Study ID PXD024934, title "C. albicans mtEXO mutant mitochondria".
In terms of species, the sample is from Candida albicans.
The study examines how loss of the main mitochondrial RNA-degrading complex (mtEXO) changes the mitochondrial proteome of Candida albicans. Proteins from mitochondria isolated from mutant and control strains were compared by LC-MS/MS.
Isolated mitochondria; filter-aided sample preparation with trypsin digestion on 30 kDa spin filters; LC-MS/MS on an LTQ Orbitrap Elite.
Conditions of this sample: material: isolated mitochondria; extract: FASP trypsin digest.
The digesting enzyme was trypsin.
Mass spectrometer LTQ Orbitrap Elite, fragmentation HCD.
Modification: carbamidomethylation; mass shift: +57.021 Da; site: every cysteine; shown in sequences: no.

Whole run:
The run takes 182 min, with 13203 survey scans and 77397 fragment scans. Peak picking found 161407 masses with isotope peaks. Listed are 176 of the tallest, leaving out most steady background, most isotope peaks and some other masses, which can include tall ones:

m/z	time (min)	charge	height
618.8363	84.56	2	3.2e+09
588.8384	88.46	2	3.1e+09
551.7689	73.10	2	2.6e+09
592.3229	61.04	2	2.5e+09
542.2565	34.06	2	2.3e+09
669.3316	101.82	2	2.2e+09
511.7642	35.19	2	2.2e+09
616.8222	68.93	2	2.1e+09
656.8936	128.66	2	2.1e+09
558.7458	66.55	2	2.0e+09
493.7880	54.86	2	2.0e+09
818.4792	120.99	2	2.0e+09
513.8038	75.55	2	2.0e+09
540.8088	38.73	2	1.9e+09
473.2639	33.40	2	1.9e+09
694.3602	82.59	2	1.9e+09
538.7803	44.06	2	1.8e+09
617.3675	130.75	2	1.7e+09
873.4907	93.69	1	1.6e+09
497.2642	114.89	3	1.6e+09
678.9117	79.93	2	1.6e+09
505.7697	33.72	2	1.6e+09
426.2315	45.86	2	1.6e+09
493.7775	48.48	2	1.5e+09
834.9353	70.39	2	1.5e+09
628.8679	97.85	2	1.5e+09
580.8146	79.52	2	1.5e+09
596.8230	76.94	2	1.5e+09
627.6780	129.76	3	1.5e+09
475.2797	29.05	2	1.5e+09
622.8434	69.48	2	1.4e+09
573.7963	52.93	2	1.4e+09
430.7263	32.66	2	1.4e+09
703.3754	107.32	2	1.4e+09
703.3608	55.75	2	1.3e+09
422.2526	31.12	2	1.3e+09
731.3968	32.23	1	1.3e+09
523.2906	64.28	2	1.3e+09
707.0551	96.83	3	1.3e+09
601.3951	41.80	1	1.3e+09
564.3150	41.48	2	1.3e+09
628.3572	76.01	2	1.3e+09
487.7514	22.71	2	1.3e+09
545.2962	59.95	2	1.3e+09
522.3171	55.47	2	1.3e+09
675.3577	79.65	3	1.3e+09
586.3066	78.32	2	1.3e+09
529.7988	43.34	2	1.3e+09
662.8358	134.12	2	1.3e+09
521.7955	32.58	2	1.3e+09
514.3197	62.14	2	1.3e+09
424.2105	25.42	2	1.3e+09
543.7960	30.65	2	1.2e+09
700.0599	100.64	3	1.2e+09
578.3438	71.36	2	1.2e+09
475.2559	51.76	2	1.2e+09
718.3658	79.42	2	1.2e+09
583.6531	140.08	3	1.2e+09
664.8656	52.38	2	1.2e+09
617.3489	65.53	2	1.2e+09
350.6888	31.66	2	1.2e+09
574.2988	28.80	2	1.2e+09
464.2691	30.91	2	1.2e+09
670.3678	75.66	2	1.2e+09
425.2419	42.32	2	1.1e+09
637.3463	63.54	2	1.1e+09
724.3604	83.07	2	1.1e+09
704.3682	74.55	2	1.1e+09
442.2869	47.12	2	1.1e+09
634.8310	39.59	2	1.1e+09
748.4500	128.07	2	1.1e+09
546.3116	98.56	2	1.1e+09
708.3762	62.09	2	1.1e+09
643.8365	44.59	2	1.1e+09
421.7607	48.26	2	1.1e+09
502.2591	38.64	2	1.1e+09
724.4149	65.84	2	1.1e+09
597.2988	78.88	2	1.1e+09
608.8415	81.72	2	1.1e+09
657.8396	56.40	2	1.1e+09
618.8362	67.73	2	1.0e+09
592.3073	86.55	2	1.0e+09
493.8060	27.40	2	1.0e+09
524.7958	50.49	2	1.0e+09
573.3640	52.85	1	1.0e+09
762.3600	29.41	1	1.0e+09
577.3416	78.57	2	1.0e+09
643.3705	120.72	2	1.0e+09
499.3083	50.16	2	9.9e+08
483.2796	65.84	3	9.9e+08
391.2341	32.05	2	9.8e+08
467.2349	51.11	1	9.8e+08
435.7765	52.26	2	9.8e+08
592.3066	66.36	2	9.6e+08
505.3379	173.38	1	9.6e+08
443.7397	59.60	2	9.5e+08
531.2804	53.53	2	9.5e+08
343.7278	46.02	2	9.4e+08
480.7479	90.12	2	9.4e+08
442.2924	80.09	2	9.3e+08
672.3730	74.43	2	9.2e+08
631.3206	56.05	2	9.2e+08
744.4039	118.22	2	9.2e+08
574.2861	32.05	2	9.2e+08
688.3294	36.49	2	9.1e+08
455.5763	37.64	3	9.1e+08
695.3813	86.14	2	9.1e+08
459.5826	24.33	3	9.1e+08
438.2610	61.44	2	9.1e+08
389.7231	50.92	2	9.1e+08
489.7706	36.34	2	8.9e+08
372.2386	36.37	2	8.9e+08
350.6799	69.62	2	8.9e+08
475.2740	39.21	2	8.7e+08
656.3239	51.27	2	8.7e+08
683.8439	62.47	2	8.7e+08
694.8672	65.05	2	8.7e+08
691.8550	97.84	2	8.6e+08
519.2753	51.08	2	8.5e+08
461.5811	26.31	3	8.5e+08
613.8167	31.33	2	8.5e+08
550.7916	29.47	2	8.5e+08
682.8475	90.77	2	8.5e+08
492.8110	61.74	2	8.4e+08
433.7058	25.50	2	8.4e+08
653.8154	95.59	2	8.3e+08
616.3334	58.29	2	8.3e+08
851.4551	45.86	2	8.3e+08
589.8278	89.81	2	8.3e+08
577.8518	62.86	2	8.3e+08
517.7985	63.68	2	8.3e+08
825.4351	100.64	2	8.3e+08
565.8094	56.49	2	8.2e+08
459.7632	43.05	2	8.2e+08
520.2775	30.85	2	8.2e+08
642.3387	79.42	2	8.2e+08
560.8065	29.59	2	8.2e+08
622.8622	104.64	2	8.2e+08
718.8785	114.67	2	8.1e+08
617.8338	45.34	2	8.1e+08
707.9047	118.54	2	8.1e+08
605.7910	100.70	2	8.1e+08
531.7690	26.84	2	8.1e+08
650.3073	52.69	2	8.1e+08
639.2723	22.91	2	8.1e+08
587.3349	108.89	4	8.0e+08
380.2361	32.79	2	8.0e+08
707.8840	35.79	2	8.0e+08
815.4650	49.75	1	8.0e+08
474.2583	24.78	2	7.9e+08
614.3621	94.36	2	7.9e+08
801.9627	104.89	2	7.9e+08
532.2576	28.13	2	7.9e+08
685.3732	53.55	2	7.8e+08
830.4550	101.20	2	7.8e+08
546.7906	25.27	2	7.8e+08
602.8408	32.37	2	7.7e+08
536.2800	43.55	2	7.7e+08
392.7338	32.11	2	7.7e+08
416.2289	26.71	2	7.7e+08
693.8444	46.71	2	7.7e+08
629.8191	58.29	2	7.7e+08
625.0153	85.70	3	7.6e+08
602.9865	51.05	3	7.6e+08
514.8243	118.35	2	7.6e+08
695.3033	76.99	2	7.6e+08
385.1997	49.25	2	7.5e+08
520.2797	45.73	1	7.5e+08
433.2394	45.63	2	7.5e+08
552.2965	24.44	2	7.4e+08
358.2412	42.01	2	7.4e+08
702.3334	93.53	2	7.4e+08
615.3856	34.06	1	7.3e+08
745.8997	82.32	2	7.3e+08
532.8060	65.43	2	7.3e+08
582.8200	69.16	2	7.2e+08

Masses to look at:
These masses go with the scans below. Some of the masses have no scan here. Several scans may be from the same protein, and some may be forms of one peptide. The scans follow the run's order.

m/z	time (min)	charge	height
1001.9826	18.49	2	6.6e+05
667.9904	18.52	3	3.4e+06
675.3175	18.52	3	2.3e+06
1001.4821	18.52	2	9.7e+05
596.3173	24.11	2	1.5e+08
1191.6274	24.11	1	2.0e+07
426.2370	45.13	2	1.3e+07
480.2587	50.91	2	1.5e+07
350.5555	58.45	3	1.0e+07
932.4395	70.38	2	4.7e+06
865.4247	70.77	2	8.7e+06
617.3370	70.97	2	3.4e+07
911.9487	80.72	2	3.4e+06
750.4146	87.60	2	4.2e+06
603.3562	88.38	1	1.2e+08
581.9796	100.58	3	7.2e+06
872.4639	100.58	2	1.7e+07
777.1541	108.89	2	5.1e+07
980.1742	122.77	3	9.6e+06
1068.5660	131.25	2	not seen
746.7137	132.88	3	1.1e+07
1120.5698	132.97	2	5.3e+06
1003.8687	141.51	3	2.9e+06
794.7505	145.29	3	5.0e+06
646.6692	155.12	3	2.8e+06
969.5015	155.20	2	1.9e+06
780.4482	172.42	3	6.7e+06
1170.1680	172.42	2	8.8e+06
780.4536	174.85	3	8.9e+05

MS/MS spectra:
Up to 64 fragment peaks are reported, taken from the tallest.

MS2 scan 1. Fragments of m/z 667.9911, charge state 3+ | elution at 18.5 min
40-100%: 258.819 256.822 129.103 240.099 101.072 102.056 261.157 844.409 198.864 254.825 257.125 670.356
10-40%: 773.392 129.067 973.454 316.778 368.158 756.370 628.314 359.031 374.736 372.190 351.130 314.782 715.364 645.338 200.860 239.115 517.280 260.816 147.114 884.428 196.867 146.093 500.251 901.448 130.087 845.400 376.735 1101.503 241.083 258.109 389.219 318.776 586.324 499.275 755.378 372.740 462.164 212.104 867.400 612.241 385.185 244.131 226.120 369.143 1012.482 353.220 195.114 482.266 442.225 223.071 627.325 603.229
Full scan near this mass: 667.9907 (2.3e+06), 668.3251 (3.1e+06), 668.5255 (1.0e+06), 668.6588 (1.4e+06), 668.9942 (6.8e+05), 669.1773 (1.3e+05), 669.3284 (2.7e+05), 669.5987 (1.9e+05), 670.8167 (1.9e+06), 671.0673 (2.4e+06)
What each peak is: 101.072 -> immonium Q, 102.056 -> immonium E, 129.103 -> y1-H2O, 130.087 -> y1-NH3, 147.114 -> y1, 195.114 -> y3²⁺, 244.131 -> y2-NH3, 261.157 -> y2, 353.220 -> b3-H2O, 372.190 -> y3-NH3, 385.185 -> internal QQQ, 389.219 -> y3, 482.266 -> b4-NH3, 500.251 -> y4-NH3, 517.280 -> y4, 586.324 -> b5, 628.314 -> y5-NH3, 645.338 -> y5, 715.364 -> b6, 756.370 -> y6-NH3, 773.392 -> y6, 844.409 -> b7, 884.428 -> y7-NH3, 901.448 -> y7, 973.454 -> b8, 1012.482 -> y8-NH3, 1101.503 -> b9
Proposed peptide: KLEQSEEEQQQQQQNK
Est. probability: 99%
Source protein: 26S proteasome regulatory subunit RPN1 (RPN1, A0A1D8PFL7)

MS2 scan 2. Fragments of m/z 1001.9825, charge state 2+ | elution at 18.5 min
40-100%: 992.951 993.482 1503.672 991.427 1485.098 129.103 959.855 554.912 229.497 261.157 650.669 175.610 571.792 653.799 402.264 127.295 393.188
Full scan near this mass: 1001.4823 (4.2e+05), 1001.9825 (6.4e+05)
What each peak is: 129.103 -> y1-H2O, 261.157 -> y2, 992.951 -> prec-NH3²⁺, 1503.672 -> y12
Proposed peptide: KLEQSEEEQQQQQQNK picked at isotope +1
Est. probability: 60%
Source protein: 26S proteasome regulatory subunit RPN1 (RPN1, A0A1D8PFL7), if the peptide is right

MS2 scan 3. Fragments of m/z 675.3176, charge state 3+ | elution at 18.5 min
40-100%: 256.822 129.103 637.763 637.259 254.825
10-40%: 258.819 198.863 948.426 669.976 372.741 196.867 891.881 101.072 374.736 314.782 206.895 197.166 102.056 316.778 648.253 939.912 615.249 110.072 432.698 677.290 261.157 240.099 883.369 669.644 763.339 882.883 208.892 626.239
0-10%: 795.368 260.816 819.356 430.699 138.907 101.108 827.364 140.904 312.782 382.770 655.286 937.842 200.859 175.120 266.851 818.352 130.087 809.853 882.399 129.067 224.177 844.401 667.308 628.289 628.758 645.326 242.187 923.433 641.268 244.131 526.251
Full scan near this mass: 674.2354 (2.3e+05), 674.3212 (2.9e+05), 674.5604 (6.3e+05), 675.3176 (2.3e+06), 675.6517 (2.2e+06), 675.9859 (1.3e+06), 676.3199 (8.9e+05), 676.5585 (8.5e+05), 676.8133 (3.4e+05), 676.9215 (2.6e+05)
What each peak is: no assignments
Proposed peptide: unidentified

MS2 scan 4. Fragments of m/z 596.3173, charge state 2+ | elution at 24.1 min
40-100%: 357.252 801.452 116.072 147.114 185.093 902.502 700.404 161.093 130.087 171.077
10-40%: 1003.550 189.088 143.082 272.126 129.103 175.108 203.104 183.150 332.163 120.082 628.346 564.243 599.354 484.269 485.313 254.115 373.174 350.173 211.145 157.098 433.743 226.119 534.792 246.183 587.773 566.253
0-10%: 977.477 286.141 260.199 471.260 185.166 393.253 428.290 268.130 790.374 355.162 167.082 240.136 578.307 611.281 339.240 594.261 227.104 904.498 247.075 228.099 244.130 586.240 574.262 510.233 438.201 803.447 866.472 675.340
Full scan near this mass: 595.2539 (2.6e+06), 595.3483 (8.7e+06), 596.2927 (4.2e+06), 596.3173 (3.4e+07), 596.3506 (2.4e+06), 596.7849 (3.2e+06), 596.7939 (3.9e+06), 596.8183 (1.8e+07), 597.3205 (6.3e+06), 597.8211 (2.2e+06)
What each peak is: 129.103 -> y1-H2O, 130.087 -> y1-NH3, 147.114 -> y1, 161.093 -> a2, 171.077 -> b2-H2O, 175.108 -> internal TT-CO, 183.150 -> internal PI-CO, 185.093 -> internal TT-H2O, 189.088 -> b2, 203.104 -> internal TT, 211.145 -> internal PI, 226.119 -> internal GAP, 260.199 -> y2, 272.126 -> b3-H2O, 339.240 -> y3-H2O, 357.252 -> y3, 373.174 -> b4-H2O, 428.290 -> y4, 485.313 -> y5, 599.354 -> y6, 700.404 -> y7, 801.452 -> y8, 902.502 -> y9, 1003.550 -> y10
Proposed peptide: STTTTTNGAPIK
Est. probability: 99%
Source protein: Uncharacterized protein (CAALFM_C502580WA, Q5AGA8)

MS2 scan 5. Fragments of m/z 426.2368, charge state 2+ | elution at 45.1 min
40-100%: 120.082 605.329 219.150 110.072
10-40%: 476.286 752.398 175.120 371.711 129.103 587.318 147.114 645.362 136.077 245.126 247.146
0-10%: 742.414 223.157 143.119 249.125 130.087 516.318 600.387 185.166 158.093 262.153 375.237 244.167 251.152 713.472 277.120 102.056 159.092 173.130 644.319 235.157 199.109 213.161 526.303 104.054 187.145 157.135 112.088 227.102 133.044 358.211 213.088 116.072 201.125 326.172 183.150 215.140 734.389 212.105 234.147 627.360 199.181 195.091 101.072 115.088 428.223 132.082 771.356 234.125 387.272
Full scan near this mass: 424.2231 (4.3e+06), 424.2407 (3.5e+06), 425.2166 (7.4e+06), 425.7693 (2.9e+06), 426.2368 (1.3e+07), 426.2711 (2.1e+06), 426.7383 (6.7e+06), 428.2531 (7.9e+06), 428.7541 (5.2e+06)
What each peak is: 102.056 -> immonium E, 112.088 -> immonium R-NH3, 120.082 -> immonium F, 158.093 -> y1-NH3, 173.130 -> internal LS-CO, 175.120 -> y1, 187.145 -> internal TL-CO, 201.125 -> internal LS, 215.140 -> internal TL, 219.150 -> a2, 245.126 -> y2-NH3, 247.146 -> b2, 249.125 -> internal FE-CO, 262.153 -> y2, 277.120 -> internal FE, 358.211 -> y3-NH3, 375.237 -> y3, 476.286 -> y4, 587.318 -> y5-H2O, 605.329 -> y5, 734.389 -> y6-H2O, 752.398 -> y6
Proposed peptide: VFETLSR
Est. probability: 99%
Source protein: 26S proteasome regulatory subunit RPN1 (RPN1, A0A1D8PFL7)

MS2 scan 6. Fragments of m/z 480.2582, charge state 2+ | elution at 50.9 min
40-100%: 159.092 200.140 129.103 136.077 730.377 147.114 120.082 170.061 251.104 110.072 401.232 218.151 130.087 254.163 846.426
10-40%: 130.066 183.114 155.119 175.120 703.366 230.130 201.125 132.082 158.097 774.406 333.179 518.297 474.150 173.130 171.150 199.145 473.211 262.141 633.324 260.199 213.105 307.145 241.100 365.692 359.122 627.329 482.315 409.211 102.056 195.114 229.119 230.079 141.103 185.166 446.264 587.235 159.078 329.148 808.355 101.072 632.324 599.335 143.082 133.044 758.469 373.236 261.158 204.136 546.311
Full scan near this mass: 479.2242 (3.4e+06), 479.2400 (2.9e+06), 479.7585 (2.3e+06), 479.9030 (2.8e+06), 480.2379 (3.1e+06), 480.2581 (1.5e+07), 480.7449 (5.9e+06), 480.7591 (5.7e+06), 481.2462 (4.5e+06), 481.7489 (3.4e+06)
What each peak is: 102.056 -> immonium E, 129.103 -> y1-H2O, 130.087 -> y1-NH3, 147.114 -> y1, 201.125 -> a2, 229.119 -> b2, 260.199 -> y2, 587.235 -> b5, 846.426 -> y7
Proposed peptide: LDDNELIK
Est. probability: 90%
Source protein: 26S proteasome regulatory subunit RPN1 (RPN1, A0A1D8PFL7)
Probably mixed in: WAAADIDAK [z=2] - 218.151 -> y2, 333.179 -> y3, 446.264 -> y4, 632.324 -> y6, 703.366 -> y7, 774.406 -> y8

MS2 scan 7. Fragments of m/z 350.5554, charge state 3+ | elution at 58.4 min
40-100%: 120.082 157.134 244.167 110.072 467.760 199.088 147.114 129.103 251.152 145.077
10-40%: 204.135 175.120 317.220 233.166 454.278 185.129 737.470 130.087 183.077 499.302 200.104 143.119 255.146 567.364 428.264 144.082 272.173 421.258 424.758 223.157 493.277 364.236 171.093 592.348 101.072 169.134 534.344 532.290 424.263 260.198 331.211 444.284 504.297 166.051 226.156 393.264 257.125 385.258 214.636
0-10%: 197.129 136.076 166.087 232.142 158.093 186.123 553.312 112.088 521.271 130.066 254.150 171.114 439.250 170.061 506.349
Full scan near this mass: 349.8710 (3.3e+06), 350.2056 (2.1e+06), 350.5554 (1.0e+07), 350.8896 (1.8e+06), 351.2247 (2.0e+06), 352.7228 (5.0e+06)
What each peak is: 101.072 -> immonium Q, 110.072 -> immonium H, 129.103 -> y1-H2O, 130.087 -> y1-NH3, 147.114 -> y1, 157.134 -> a2, 185.129 -> b2, 186.123 -> y2-H2O, 204.135 -> y2, 257.125 -> internal AQG, 317.220 -> y3, 364.236 -> internal ILH, 421.258 -> internal GILH, 424.758 -> y8-NH3²⁺, 454.278 -> y4, 567.364 -> y5, 737.470 -> y7
Proposed peptide: IAQGILHLGK
Est. probability: 99%
Source protein: 26S proteasome regulatory subunit RPN1 (RPN1, A0A1D8PFL7)

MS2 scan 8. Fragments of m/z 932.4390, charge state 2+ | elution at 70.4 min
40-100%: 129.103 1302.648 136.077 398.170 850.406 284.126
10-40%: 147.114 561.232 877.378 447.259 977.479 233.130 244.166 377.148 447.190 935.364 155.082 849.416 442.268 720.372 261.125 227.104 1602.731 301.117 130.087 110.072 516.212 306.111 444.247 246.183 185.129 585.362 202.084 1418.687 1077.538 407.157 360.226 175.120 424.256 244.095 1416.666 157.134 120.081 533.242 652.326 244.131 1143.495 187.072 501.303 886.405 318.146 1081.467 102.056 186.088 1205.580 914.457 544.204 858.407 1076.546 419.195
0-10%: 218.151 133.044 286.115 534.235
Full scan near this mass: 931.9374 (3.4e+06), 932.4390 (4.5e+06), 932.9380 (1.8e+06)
What each peak is: 102.056 -> immonium E, 129.103 -> y1-H2O, 130.087 -> y1-NH3, 133.044 -> immonium C(cam), 136.077 -> immonium Y, 147.114 -> y1, 155.082 -> internal PG, 187.072 -> internal GE, 202.084 -> internal SN, 227.104 -> internal PE, 233.130 -> a2, 244.095 -> internal EN, 246.183 -> y2, 261.125 -> b2, 284.126 -> internal PGE, 301.117 -> internal GEN, 318.146 -> b3, 360.226 -> y3, 398.170 -> internal PGEN, 419.195 -> a4, 447.190 -> b4, 447.259 -> y4, 533.242 -> a5, 544.204 -> b5-NH3, 561.232 -> b5, 720.372 -> y6, 849.416 -> y7, 850.406 -> y15²⁺, 858.407 -> a8, 886.405 -> b8, 977.479 -> y8, 1076.546 -> y9, 1143.495 -> b10, 1205.580 -> y10, 1302.648 -> y11, 1602.731 -> y14
Proposed peptide: YPGENPEVQECISNVK picked at isotope +1
Est. probability: 99%
Source protein: 26S proteasome regulatory subunit RPN1 (RPN1, A0A1D8PFL7)

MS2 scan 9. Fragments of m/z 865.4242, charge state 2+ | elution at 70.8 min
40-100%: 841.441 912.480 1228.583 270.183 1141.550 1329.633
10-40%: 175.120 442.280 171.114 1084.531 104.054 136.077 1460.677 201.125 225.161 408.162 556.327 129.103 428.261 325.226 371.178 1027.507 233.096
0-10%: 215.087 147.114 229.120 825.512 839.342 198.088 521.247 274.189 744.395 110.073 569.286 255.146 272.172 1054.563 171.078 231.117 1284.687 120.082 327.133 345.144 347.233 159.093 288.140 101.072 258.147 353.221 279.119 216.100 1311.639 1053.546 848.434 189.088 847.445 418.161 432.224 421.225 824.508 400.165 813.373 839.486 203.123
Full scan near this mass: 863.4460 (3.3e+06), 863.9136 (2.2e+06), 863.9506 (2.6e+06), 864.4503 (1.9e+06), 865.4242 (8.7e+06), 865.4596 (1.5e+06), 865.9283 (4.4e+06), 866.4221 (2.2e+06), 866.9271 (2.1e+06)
What each peak is: 104.054 -> immonium M, 171.078 -> internal TS-H2O, 171.114 -> b2, 175.120 -> y1, 189.088 -> internal TS, 203.123 -> internal VM-CO, 215.087 -> internal MT-H2O, 231.117 -> internal VM, 233.096 -> internal MT, 270.183 -> b3, 274.189 -> y2, 288.140 -> internal GVM, 400.165 -> internal PGMN, 442.280 -> y4, 556.327 -> y5, 744.395 -> y7, 841.441 -> y8, 912.480 -> y9, 1027.507 -> y10, 1084.531 -> y11, 1141.550 -> y12, 1228.583 -> y13, 1329.633 -> y14, 1460.677 -> y15
Proposed peptide: IGVMTSGGDAPGMNPAVR
Est. probability: 99%
Source protein: ATP-dependent 6-phosphofructokinase subunit alpha (PFK1, O94201)

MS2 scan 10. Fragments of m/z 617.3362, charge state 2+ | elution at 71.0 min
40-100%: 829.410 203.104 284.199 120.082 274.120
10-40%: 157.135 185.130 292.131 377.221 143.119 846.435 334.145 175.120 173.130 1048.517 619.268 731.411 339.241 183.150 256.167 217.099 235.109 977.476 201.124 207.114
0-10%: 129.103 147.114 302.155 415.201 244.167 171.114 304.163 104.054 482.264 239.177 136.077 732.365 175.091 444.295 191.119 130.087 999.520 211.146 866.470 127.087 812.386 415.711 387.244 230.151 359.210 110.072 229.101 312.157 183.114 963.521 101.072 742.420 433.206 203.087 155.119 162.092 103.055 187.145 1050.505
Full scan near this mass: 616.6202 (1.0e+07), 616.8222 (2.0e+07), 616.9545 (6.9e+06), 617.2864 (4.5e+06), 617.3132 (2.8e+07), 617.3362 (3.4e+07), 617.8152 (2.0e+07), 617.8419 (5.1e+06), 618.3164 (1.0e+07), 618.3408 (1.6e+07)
What each peak is: no assignments
Proposed peptide: none found

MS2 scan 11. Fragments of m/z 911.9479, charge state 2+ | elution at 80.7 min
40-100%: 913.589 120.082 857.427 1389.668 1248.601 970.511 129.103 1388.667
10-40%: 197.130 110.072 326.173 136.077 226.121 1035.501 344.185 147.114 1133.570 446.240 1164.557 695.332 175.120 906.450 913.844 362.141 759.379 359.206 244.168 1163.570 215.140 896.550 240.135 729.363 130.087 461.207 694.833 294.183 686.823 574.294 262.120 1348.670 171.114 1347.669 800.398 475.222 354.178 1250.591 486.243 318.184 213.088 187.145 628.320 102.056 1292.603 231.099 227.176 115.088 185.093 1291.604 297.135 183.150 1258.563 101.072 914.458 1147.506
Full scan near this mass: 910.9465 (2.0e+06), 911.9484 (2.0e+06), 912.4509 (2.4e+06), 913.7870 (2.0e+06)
What each peak is: 102.056 -> immonium E, 110.072 -> immonium H, 136.077 -> immonium Y, 175.120 -> y1, 187.145 -> a2, 197.130 -> b2-H2O, 215.140 -> b2, 326.173 -> b3-H2O, 344.185 -> b3, 362.141 -> internal TEM, 461.207 -> internal TEMV, 475.222 -> b4, 486.243 -> y4, 574.294 -> b5, 628.320 -> y6, 729.363 -> y7, 800.398 -> y8, 857.427 -> y9, 970.511 -> y10, 1133.570 -> y11, 1248.601 -> y12, 1347.669 -> y13, 1348.670 -> y13+i
Proposed peptide: ITEMVDYIGATAASHSR picked at isotope +1
Est. probability: 99%
Source protein: ATP-dependent 6-phosphofructokinase subunit alpha (PFK1, O94201)

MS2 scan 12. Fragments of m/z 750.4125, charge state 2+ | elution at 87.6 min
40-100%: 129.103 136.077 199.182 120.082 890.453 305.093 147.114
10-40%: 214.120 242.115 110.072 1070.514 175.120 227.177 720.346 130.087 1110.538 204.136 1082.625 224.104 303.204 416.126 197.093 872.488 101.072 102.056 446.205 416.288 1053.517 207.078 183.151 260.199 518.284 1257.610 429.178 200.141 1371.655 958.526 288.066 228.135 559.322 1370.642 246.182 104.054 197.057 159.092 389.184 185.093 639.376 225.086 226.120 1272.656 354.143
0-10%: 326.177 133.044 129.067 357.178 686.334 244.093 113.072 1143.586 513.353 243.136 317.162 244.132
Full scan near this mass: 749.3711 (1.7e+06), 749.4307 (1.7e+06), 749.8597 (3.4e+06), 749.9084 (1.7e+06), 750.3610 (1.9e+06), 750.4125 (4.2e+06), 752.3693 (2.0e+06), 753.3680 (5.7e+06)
What each peak is: no assignments
Proposed peptide: unidentified

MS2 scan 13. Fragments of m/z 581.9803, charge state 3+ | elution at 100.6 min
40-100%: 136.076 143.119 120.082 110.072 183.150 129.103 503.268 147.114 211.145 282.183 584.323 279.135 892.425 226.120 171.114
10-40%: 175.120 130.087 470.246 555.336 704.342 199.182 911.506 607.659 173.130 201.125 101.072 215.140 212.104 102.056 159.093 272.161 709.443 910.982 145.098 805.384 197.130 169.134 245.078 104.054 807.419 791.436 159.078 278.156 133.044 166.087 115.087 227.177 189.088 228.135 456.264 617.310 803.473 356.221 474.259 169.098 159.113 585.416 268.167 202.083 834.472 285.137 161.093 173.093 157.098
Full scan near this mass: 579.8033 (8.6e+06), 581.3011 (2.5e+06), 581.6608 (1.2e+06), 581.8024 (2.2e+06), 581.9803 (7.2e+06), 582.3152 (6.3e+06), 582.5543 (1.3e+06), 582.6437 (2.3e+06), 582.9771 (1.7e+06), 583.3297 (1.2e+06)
What each peak is: 101.072 -> immonium Q, 104.054 -> immonium M, 129.103 -> y1-H2O, 130.087 -> y1-NH3, 143.119 -> a2, 147.114 -> y1, 171.114 -> b2, 268.167 -> b3, 278.156 -> y2, 282.183 -> internal PLA, 470.246 -> internal PLAMG, 503.268 -> y4, 617.310 -> y5, 704.342 -> y6, 805.384 -> y7, 892.425 -> y8
Proposed peptide: AVPLAMGLVSTSNPQMK
Est. probability: 99%
Source protein: 26S proteasome regulatory subunit RPN1 (RPN1, A0A1D8PFL7)

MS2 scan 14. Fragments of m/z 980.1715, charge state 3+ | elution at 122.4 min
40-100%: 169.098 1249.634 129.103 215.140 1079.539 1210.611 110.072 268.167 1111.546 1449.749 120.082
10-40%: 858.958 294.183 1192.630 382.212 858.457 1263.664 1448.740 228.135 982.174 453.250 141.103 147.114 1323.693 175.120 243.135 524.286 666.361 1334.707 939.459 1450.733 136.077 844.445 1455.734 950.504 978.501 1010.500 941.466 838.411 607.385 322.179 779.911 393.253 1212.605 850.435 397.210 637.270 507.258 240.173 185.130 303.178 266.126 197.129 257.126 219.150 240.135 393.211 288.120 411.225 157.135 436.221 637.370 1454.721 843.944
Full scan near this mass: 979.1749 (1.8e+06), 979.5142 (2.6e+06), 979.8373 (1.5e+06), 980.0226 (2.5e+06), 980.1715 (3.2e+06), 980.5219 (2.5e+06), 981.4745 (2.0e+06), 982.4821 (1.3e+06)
What each peak is: 110.072 -> immonium H, 175.120 -> y1, 228.135 -> b2, 243.135 -> b4²⁺
Proposed peptide: VQKEEELSEEDQHLKDELELLVER picked at isotope +1
Est. probability: 25%
Source protein: 26S proteasome regulatory subunit RPN1 (RPN1, A0A1D8PFL7), if the peptide is right

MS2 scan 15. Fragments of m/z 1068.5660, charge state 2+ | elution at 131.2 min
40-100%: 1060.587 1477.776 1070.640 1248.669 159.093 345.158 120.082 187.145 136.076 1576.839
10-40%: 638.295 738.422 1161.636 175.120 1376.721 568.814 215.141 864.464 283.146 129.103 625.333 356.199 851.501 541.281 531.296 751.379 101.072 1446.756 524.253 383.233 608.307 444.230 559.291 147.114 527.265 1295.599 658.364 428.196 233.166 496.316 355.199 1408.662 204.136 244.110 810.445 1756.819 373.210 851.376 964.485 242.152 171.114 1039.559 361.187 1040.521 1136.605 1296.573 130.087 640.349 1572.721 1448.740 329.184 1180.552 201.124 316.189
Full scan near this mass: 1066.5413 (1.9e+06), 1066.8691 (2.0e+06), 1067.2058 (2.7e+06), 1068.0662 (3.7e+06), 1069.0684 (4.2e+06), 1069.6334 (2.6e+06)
What each peak is: 101.072 -> immonium Q, 136.076 -> immonium Y, 159.093 -> immonium W, 175.120 -> y1, 187.145 -> a2, 201.124 -> internal VT, 215.141 -> b2, 244.110 -> internal GW, 316.189 -> b3, 329.184 -> internal VTQ, 345.158 -> internal TGW, 355.199 -> b4-H2O, 361.187 -> y3, 373.210 -> b4, 444.230 -> internal TGWV, 524.253 -> y4, 531.296 -> a5, 541.281 -> b5-H2O, 559.291 -> b5, 638.295 -> y5, 640.349 -> b6-H2O, 658.364 -> b6, 751.379 -> y6, 864.464 -> y7, 1060.587 -> y9, 1161.636 -> y10, 1248.669 -> y11, 1376.721 -> y12, 1477.776 -> y13, 1576.839 -> y14
Proposed peptide: TITGWVTQSTPVLLNYGER picked at isotope +1
Est. probability: 99%
Source protein: 26S proteasome regulatory subunit RPN1 (RPN1, A0A1D8PFL7)

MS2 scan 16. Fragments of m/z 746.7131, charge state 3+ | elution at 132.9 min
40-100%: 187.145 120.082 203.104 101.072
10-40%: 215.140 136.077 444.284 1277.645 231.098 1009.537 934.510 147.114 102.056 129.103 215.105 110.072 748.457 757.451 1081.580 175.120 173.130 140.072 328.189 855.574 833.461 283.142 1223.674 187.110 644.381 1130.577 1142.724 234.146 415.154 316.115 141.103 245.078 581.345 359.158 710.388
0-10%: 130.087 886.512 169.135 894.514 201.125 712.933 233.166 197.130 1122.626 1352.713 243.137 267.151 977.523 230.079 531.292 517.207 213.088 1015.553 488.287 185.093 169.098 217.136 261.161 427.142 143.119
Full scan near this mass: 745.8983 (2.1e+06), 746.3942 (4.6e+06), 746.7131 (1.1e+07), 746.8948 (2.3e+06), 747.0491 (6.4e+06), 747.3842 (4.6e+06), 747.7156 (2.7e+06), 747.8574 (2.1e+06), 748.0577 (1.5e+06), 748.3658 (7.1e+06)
What each peak is: 101.072 -> immonium Q, 102.056 -> immonium E, 110.072 -> immonium H, 129.103 -> y1-H2O, 130.087 -> y1-NH3, 147.114 -> y1, 203.104 -> a2, 213.088 -> b2-H2O, 231.098 -> b2, 234.146 -> y2, 316.115 -> internal AED, 328.189 -> internal DVL, 359.158 -> b3, 444.284 -> y4, 581.345 -> y5, 710.388 -> y6, 894.514 -> y8, 1009.537 -> y9, 1122.626 -> y10, 1223.674 -> y11, 1352.713 -> y12
Proposed peptide: TEQAEDVLETIDAIEHPISK
Est. probability: 99%
Source protein: 26S proteasome regulatory subunit RPN1 (RPN1, A0A1D8PFL7)
Probably mixed in: TIFDEEILNLER [z=2] - 175.120 -> y1, 215.140 -> b2, 531.292 -> y4, 644.381 -> y5, 1015.553 -> y8, 1130.577 -> y9, 1277.645 -> y10

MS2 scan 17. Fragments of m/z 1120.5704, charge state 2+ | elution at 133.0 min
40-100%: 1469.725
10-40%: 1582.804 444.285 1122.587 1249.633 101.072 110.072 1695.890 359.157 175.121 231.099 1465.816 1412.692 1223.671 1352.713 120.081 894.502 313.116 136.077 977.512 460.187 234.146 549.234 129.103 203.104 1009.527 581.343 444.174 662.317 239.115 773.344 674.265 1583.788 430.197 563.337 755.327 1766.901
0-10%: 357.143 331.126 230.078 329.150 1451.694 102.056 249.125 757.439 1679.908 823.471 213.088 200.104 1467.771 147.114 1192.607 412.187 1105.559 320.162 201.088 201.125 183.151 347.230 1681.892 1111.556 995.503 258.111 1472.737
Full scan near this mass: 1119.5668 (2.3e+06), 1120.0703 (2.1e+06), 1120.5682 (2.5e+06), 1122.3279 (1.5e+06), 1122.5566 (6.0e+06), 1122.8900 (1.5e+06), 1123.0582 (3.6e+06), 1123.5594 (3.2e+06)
What each peak is: 101.072 -> immonium Q, 102.056 -> immonium E, 110.072 -> immonium H, 129.103 -> y1-H2O, 147.114 -> y1, 203.104 -> a2, 213.088 -> b2-H2O, 231.099 -> b2, 234.146 -> y2, 329.150 -> internal EQA, 347.230 -> y3, 359.157 -> b3, 412.187 -> b4-H2O, 430.197 -> b4, 444.174 -> internal QAED, 444.285 -> y4, 563.337 -> y5-H2O, 581.343 -> y5, 674.265 -> b6, 755.327 -> b7-H2O, 773.344 -> b7, 823.471 -> y7, 894.502 -> y8, 995.503 -> y18-H2O²⁺, 1009.527 -> y9, 1223.671 -> y11, 1352.713 -> y12, 1465.816 -> y13, 1679.908 -> y15
Proposed peptide: TEQAEDVLETIDAIEHPISK picked at isotope +2
Est. probability: 99%
Source protein: 26S proteasome regulatory subunit RPN1 (RPN1, A0A1D8PFL7)

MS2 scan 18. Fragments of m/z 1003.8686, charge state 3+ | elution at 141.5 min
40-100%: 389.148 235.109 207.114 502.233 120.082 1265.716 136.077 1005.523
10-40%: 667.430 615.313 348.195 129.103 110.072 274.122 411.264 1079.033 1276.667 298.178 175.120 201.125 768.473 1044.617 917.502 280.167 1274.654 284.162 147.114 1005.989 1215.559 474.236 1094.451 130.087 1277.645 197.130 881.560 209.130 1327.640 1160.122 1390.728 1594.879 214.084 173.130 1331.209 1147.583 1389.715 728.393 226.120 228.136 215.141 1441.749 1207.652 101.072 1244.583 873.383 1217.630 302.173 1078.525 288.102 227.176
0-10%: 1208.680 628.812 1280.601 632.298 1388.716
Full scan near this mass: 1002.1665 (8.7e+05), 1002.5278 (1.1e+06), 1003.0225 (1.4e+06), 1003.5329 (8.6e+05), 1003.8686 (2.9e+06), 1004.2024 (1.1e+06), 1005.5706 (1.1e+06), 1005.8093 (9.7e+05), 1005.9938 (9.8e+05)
What each peak is: 101.072 -> immonium Q, 110.072 -> immonium H, 120.082 -> immonium F, 136.077 -> immonium Y, 175.120 -> y1, 207.114 -> a2, 235.109 -> b2, 348.195 -> b3, 667.430 -> y6, 768.473 -> y7, 881.560 -> y8, 1044.617 -> y9, 1160.122 -> y20²⁺, 1217.630 -> y21²⁺, 1274.654 -> y22²⁺, 1331.209 -> y23²⁺
Proposed peptide: SFILNDSTTETTHQLLYYLTPAVKPR picked at isotope +1
Est. probability: 90%
Source protein: 26S proteasome regulatory subunit RPN1 (RPN1, A0A1D8PFL7)

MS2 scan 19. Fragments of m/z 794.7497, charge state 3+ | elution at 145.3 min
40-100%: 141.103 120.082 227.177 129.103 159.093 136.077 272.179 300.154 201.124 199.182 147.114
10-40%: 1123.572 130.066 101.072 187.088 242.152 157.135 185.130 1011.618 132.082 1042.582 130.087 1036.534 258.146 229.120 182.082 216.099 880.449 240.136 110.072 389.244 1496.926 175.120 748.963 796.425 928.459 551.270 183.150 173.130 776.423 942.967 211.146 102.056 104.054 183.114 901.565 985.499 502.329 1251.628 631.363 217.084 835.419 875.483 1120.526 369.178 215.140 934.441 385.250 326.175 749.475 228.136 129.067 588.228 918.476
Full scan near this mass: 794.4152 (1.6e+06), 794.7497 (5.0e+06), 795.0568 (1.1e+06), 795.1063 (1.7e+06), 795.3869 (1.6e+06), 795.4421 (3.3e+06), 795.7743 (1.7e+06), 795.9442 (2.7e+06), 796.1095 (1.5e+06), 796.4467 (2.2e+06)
What each peak is: 102.056 -> immonium E, 129.103 -> y1-H2O, 130.087 -> y1-NH3, 136.077 -> immonium Y, 147.114 -> y1, 157.135 -> a2, 185.130 -> b2, 300.154 -> b3, 835.419 -> y15²⁺, 918.476 -> y8, 928.459 -> y17²⁺, 1120.526 -> y10
Proposed peptide: LADILSVLATTYSDEGNRDSLK picked at isotope +1
Est. probability: 90%
Source protein: 26S proteasome regulatory subunit RPN1 (RPN1, A0A1D8PFL7)

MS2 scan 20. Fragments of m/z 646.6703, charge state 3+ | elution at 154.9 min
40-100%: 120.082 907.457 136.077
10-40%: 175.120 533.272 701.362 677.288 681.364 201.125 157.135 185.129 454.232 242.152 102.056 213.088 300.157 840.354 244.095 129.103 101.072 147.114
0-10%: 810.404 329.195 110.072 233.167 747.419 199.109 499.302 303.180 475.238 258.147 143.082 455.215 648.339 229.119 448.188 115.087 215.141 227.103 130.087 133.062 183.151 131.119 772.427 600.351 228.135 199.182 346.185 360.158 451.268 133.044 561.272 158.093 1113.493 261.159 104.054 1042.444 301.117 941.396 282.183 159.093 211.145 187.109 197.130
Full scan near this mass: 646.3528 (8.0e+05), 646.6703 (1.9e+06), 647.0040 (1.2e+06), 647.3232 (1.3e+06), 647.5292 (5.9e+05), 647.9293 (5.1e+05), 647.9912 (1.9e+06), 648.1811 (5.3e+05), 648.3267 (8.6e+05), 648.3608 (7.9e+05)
What each peak is: 102.056 -> immonium E, 136.077 -> immonium Y, 157.135 -> a2, 158.093 -> y1-NH3, 175.120 -> y1, 185.129 -> b2, 300.157 -> b3, 346.185 -> y3, 677.288 -> y6, 840.354 -> y7, 941.396 -> y8, 1042.444 -> y9, 1113.493 -> y10
Proposed peptide: LADILSVLATTYSDEGNR
Est. probability: 99%
Source protein: 26S proteasome regulatory subunit RPN1 (RPN1, A0A1D8PFL7)
Probably mixed in: DQGFLPDFLPETEYIR [z=3] - 244.095 -> b2, 301.117 -> b3, 448.188 -> b4, 451.268 -> y3, 561.272 -> b5, 681.364 -> y5, 810.404 -> y6, 907.457 -> y7

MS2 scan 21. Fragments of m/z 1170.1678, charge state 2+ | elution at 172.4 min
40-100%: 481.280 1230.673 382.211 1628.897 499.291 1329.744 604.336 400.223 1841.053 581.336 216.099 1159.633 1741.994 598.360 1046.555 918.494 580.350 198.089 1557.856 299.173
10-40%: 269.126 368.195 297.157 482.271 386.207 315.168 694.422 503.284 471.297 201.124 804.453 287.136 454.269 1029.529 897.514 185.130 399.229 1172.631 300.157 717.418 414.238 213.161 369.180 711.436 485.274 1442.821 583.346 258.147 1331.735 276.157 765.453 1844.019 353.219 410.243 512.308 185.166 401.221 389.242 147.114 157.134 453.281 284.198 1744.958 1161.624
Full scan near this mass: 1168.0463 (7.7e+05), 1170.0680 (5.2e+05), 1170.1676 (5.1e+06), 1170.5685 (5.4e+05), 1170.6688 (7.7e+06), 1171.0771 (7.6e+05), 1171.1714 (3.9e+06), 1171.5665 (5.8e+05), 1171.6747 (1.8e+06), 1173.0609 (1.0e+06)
What each peak is: 147.114 -> y1, 157.134 -> a2, 185.130 -> b2, 185.166 -> internal VI-CO, 198.089 -> internal NT-H2O, 201.124 -> internal TV, 213.161 -> internal VI, 216.099 -> internal NT, 258.147 -> y2-H2O, 269.126 -> internal ANT-H2O, 276.157 -> y2, 284.198 -> internal VIA, 287.136 -> internal ANT, 297.157 -> internal NTV-H2O, 299.173 -> b3, 300.157 -> internal IAD, 315.168 -> internal NTV, 382.211 -> b4-H2O, 386.207 -> internal ANTV, 389.242 -> y3, 399.229 -> internal VIAD, 400.223 -> b4, 414.238 -> internal NTVV, 471.297 -> a5, 481.280 -> b5-H2O, 485.274 -> y4-H2O, 499.291 -> b5, 503.284 -> y4, 580.350 -> b6-H2O, 581.336 -> b6-NH3, 598.360 -> b6, 604.336 -> y5, 694.422 -> b7-NH3, 711.436 -> b7, 717.418 -> y6, 765.453 -> b8-NH3, 804.453 -> y7, 897.514 -> b9, 918.494 -> y8, 1029.529 -> y9-NH3, 1046.555 -> y9, 1159.633 -> y10, 1230.673 -> y11, 1329.744 -> y12, 1442.821 -> y13, 1557.856 -> y14, 1628.897 -> y15, 1741.994 -> y16, 1841.053 -> y17
Proposed peptide: LANTVVIADIVALQNSITNLEK
Est. probability: 99%
Source protein: Uncharacterized protein (CAALFM_C502580WA, Q5AGA8)

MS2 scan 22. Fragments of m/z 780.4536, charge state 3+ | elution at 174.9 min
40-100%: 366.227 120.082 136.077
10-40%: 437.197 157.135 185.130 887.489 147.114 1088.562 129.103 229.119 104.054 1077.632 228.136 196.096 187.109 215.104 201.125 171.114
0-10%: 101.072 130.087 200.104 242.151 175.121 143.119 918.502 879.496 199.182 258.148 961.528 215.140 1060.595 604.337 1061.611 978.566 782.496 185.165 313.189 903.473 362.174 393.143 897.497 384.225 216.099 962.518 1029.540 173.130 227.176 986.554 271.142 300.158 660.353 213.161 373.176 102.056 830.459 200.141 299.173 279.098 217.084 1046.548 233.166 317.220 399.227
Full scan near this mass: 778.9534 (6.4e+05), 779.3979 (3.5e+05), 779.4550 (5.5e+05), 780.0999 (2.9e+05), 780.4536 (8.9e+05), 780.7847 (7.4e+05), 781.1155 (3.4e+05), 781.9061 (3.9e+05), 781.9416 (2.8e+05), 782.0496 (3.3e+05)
The same neutral mass as scan 21, at another charge, but 2 min later. Shared peaks include that scan's b2, b3, b9, y1, y5, y8 and y9.
What each peak is: 101.072 -> immonium Q, 102.056 -> immonium E, 129.103 -> y1-H2O, 130.087 -> y1-NH3, 147.114 -> y1, 157.135 -> a2, 185.130 -> b2, 258.148 -> y2-H2O, 299.173 -> b3, 604.337 -> y5, 782.496 -> b8, 879.496 -> b9-H2O, 897.497 -> b9, 918.502 -> y8, 1029.540 -> y9-NH3, 1046.548 -> y9
Proposed peptide: LANTVVIADIVALQNSITNLEK
Est. probability: 90%
Source protein: Uncharacterized protein (CAALFM_C502580WA, Q5AGA8)

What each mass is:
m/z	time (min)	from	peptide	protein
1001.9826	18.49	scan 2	KLEQSEEEQQQQQQNK picked at isotope +1 (uncertain)	RPN1, if the peptide is right
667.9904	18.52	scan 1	KLEQSEEEQQQQQQNK	RPN1
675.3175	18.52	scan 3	unlabelled	-
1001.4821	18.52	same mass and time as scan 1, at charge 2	KLEQSEEEQQQQQQNK	RPN1
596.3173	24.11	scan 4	STTTTTNGAPIK	Uncharacterized protein (Q5AGA8)
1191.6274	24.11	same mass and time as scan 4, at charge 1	STTTTTNGAPIK	Uncharacterized protein (Q5AGA8)
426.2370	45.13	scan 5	VFETLSR	RPN1
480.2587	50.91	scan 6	LDDNELIK	RPN1
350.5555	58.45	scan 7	IAQGILHLGK	RPN1
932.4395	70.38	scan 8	YPGENPEVQECISNVK picked at isotope +1	RPN1
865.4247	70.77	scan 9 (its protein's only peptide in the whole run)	IGVMTSGGDAPGMNPAVR	PFK1 (rests on one peptide)
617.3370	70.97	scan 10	unlabelled	-
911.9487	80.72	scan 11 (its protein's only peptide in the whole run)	ITEMVDYIGATAASHSR picked at isotope +1	PFK1 (rests on one peptide)
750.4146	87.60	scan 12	unlabelled	-
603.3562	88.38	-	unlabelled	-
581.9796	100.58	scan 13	AVPLAMGLVSTSNPQMK	RPN1
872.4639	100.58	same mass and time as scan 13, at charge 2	AVPLAMGLVSTSNPQMK	RPN1
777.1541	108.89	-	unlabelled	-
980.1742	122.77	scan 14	VQKEEELSEEDQHLKDELELLVER picked at isotope +1 (only a guess)	RPN1, if the peptide is right
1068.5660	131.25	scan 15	TITGWVTQSTPVLLNYGER picked at isotope +1	RPN1
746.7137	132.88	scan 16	TEQAEDVLETIDAIEHPISK	RPN1
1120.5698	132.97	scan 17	TEQAEDVLETIDAIEHPISK picked at isotope +2	RPN1
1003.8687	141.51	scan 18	SFILNDSTTETTHQLLYYLTPAVKPR picked at isotope +1	RPN1
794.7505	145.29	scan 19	LADILSVLATTYSDEGNRDSLK picked at isotope +1	RPN1
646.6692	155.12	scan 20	LADILSVLATTYSDEGNR	RPN1
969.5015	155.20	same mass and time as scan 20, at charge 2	LADILSVLATTYSDEGNR	RPN1
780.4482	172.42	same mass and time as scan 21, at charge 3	LANTVVIADIVALQNSITNLEK	Uncharacterized protein (Q5AGA8)
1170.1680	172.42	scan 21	LANTVVIADIVALQNSITNLEK	Uncharacterized protein (Q5AGA8)
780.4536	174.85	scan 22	LANTVVIADIVALQNSITNLEK	Uncharacterized protein (Q5AGA8)

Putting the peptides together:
- Scans 1, 5, 6, 7, 8, 13, 15, 16, 17, 18, 19 and 20: 11 peptides of 26S proteasome regulatory subunit RPN1 (RPN1, A0A1D8PFL7). These scans cover residues 120-141, 272-279, 307-322, 570-589, 629-644, 765-788, 840-849, 884-909 and 942-960 of its 993 residues. Scans 2 and 14 may belong here too.
- Scans 4, 21 and 22: 2 peptides of Uncharacterized protein (CAALFM_C502580WA, Q5AGA8). These scans cover residues 19-30 and 71-92 of its 101 residues.
- Scans 9 and 11: 2 peptides of ATP-dependent 6-phosphofructokinase subunit alpha (PFK1, O94201). These scans cover residues 230-247 and 397-413 of its 987 residues.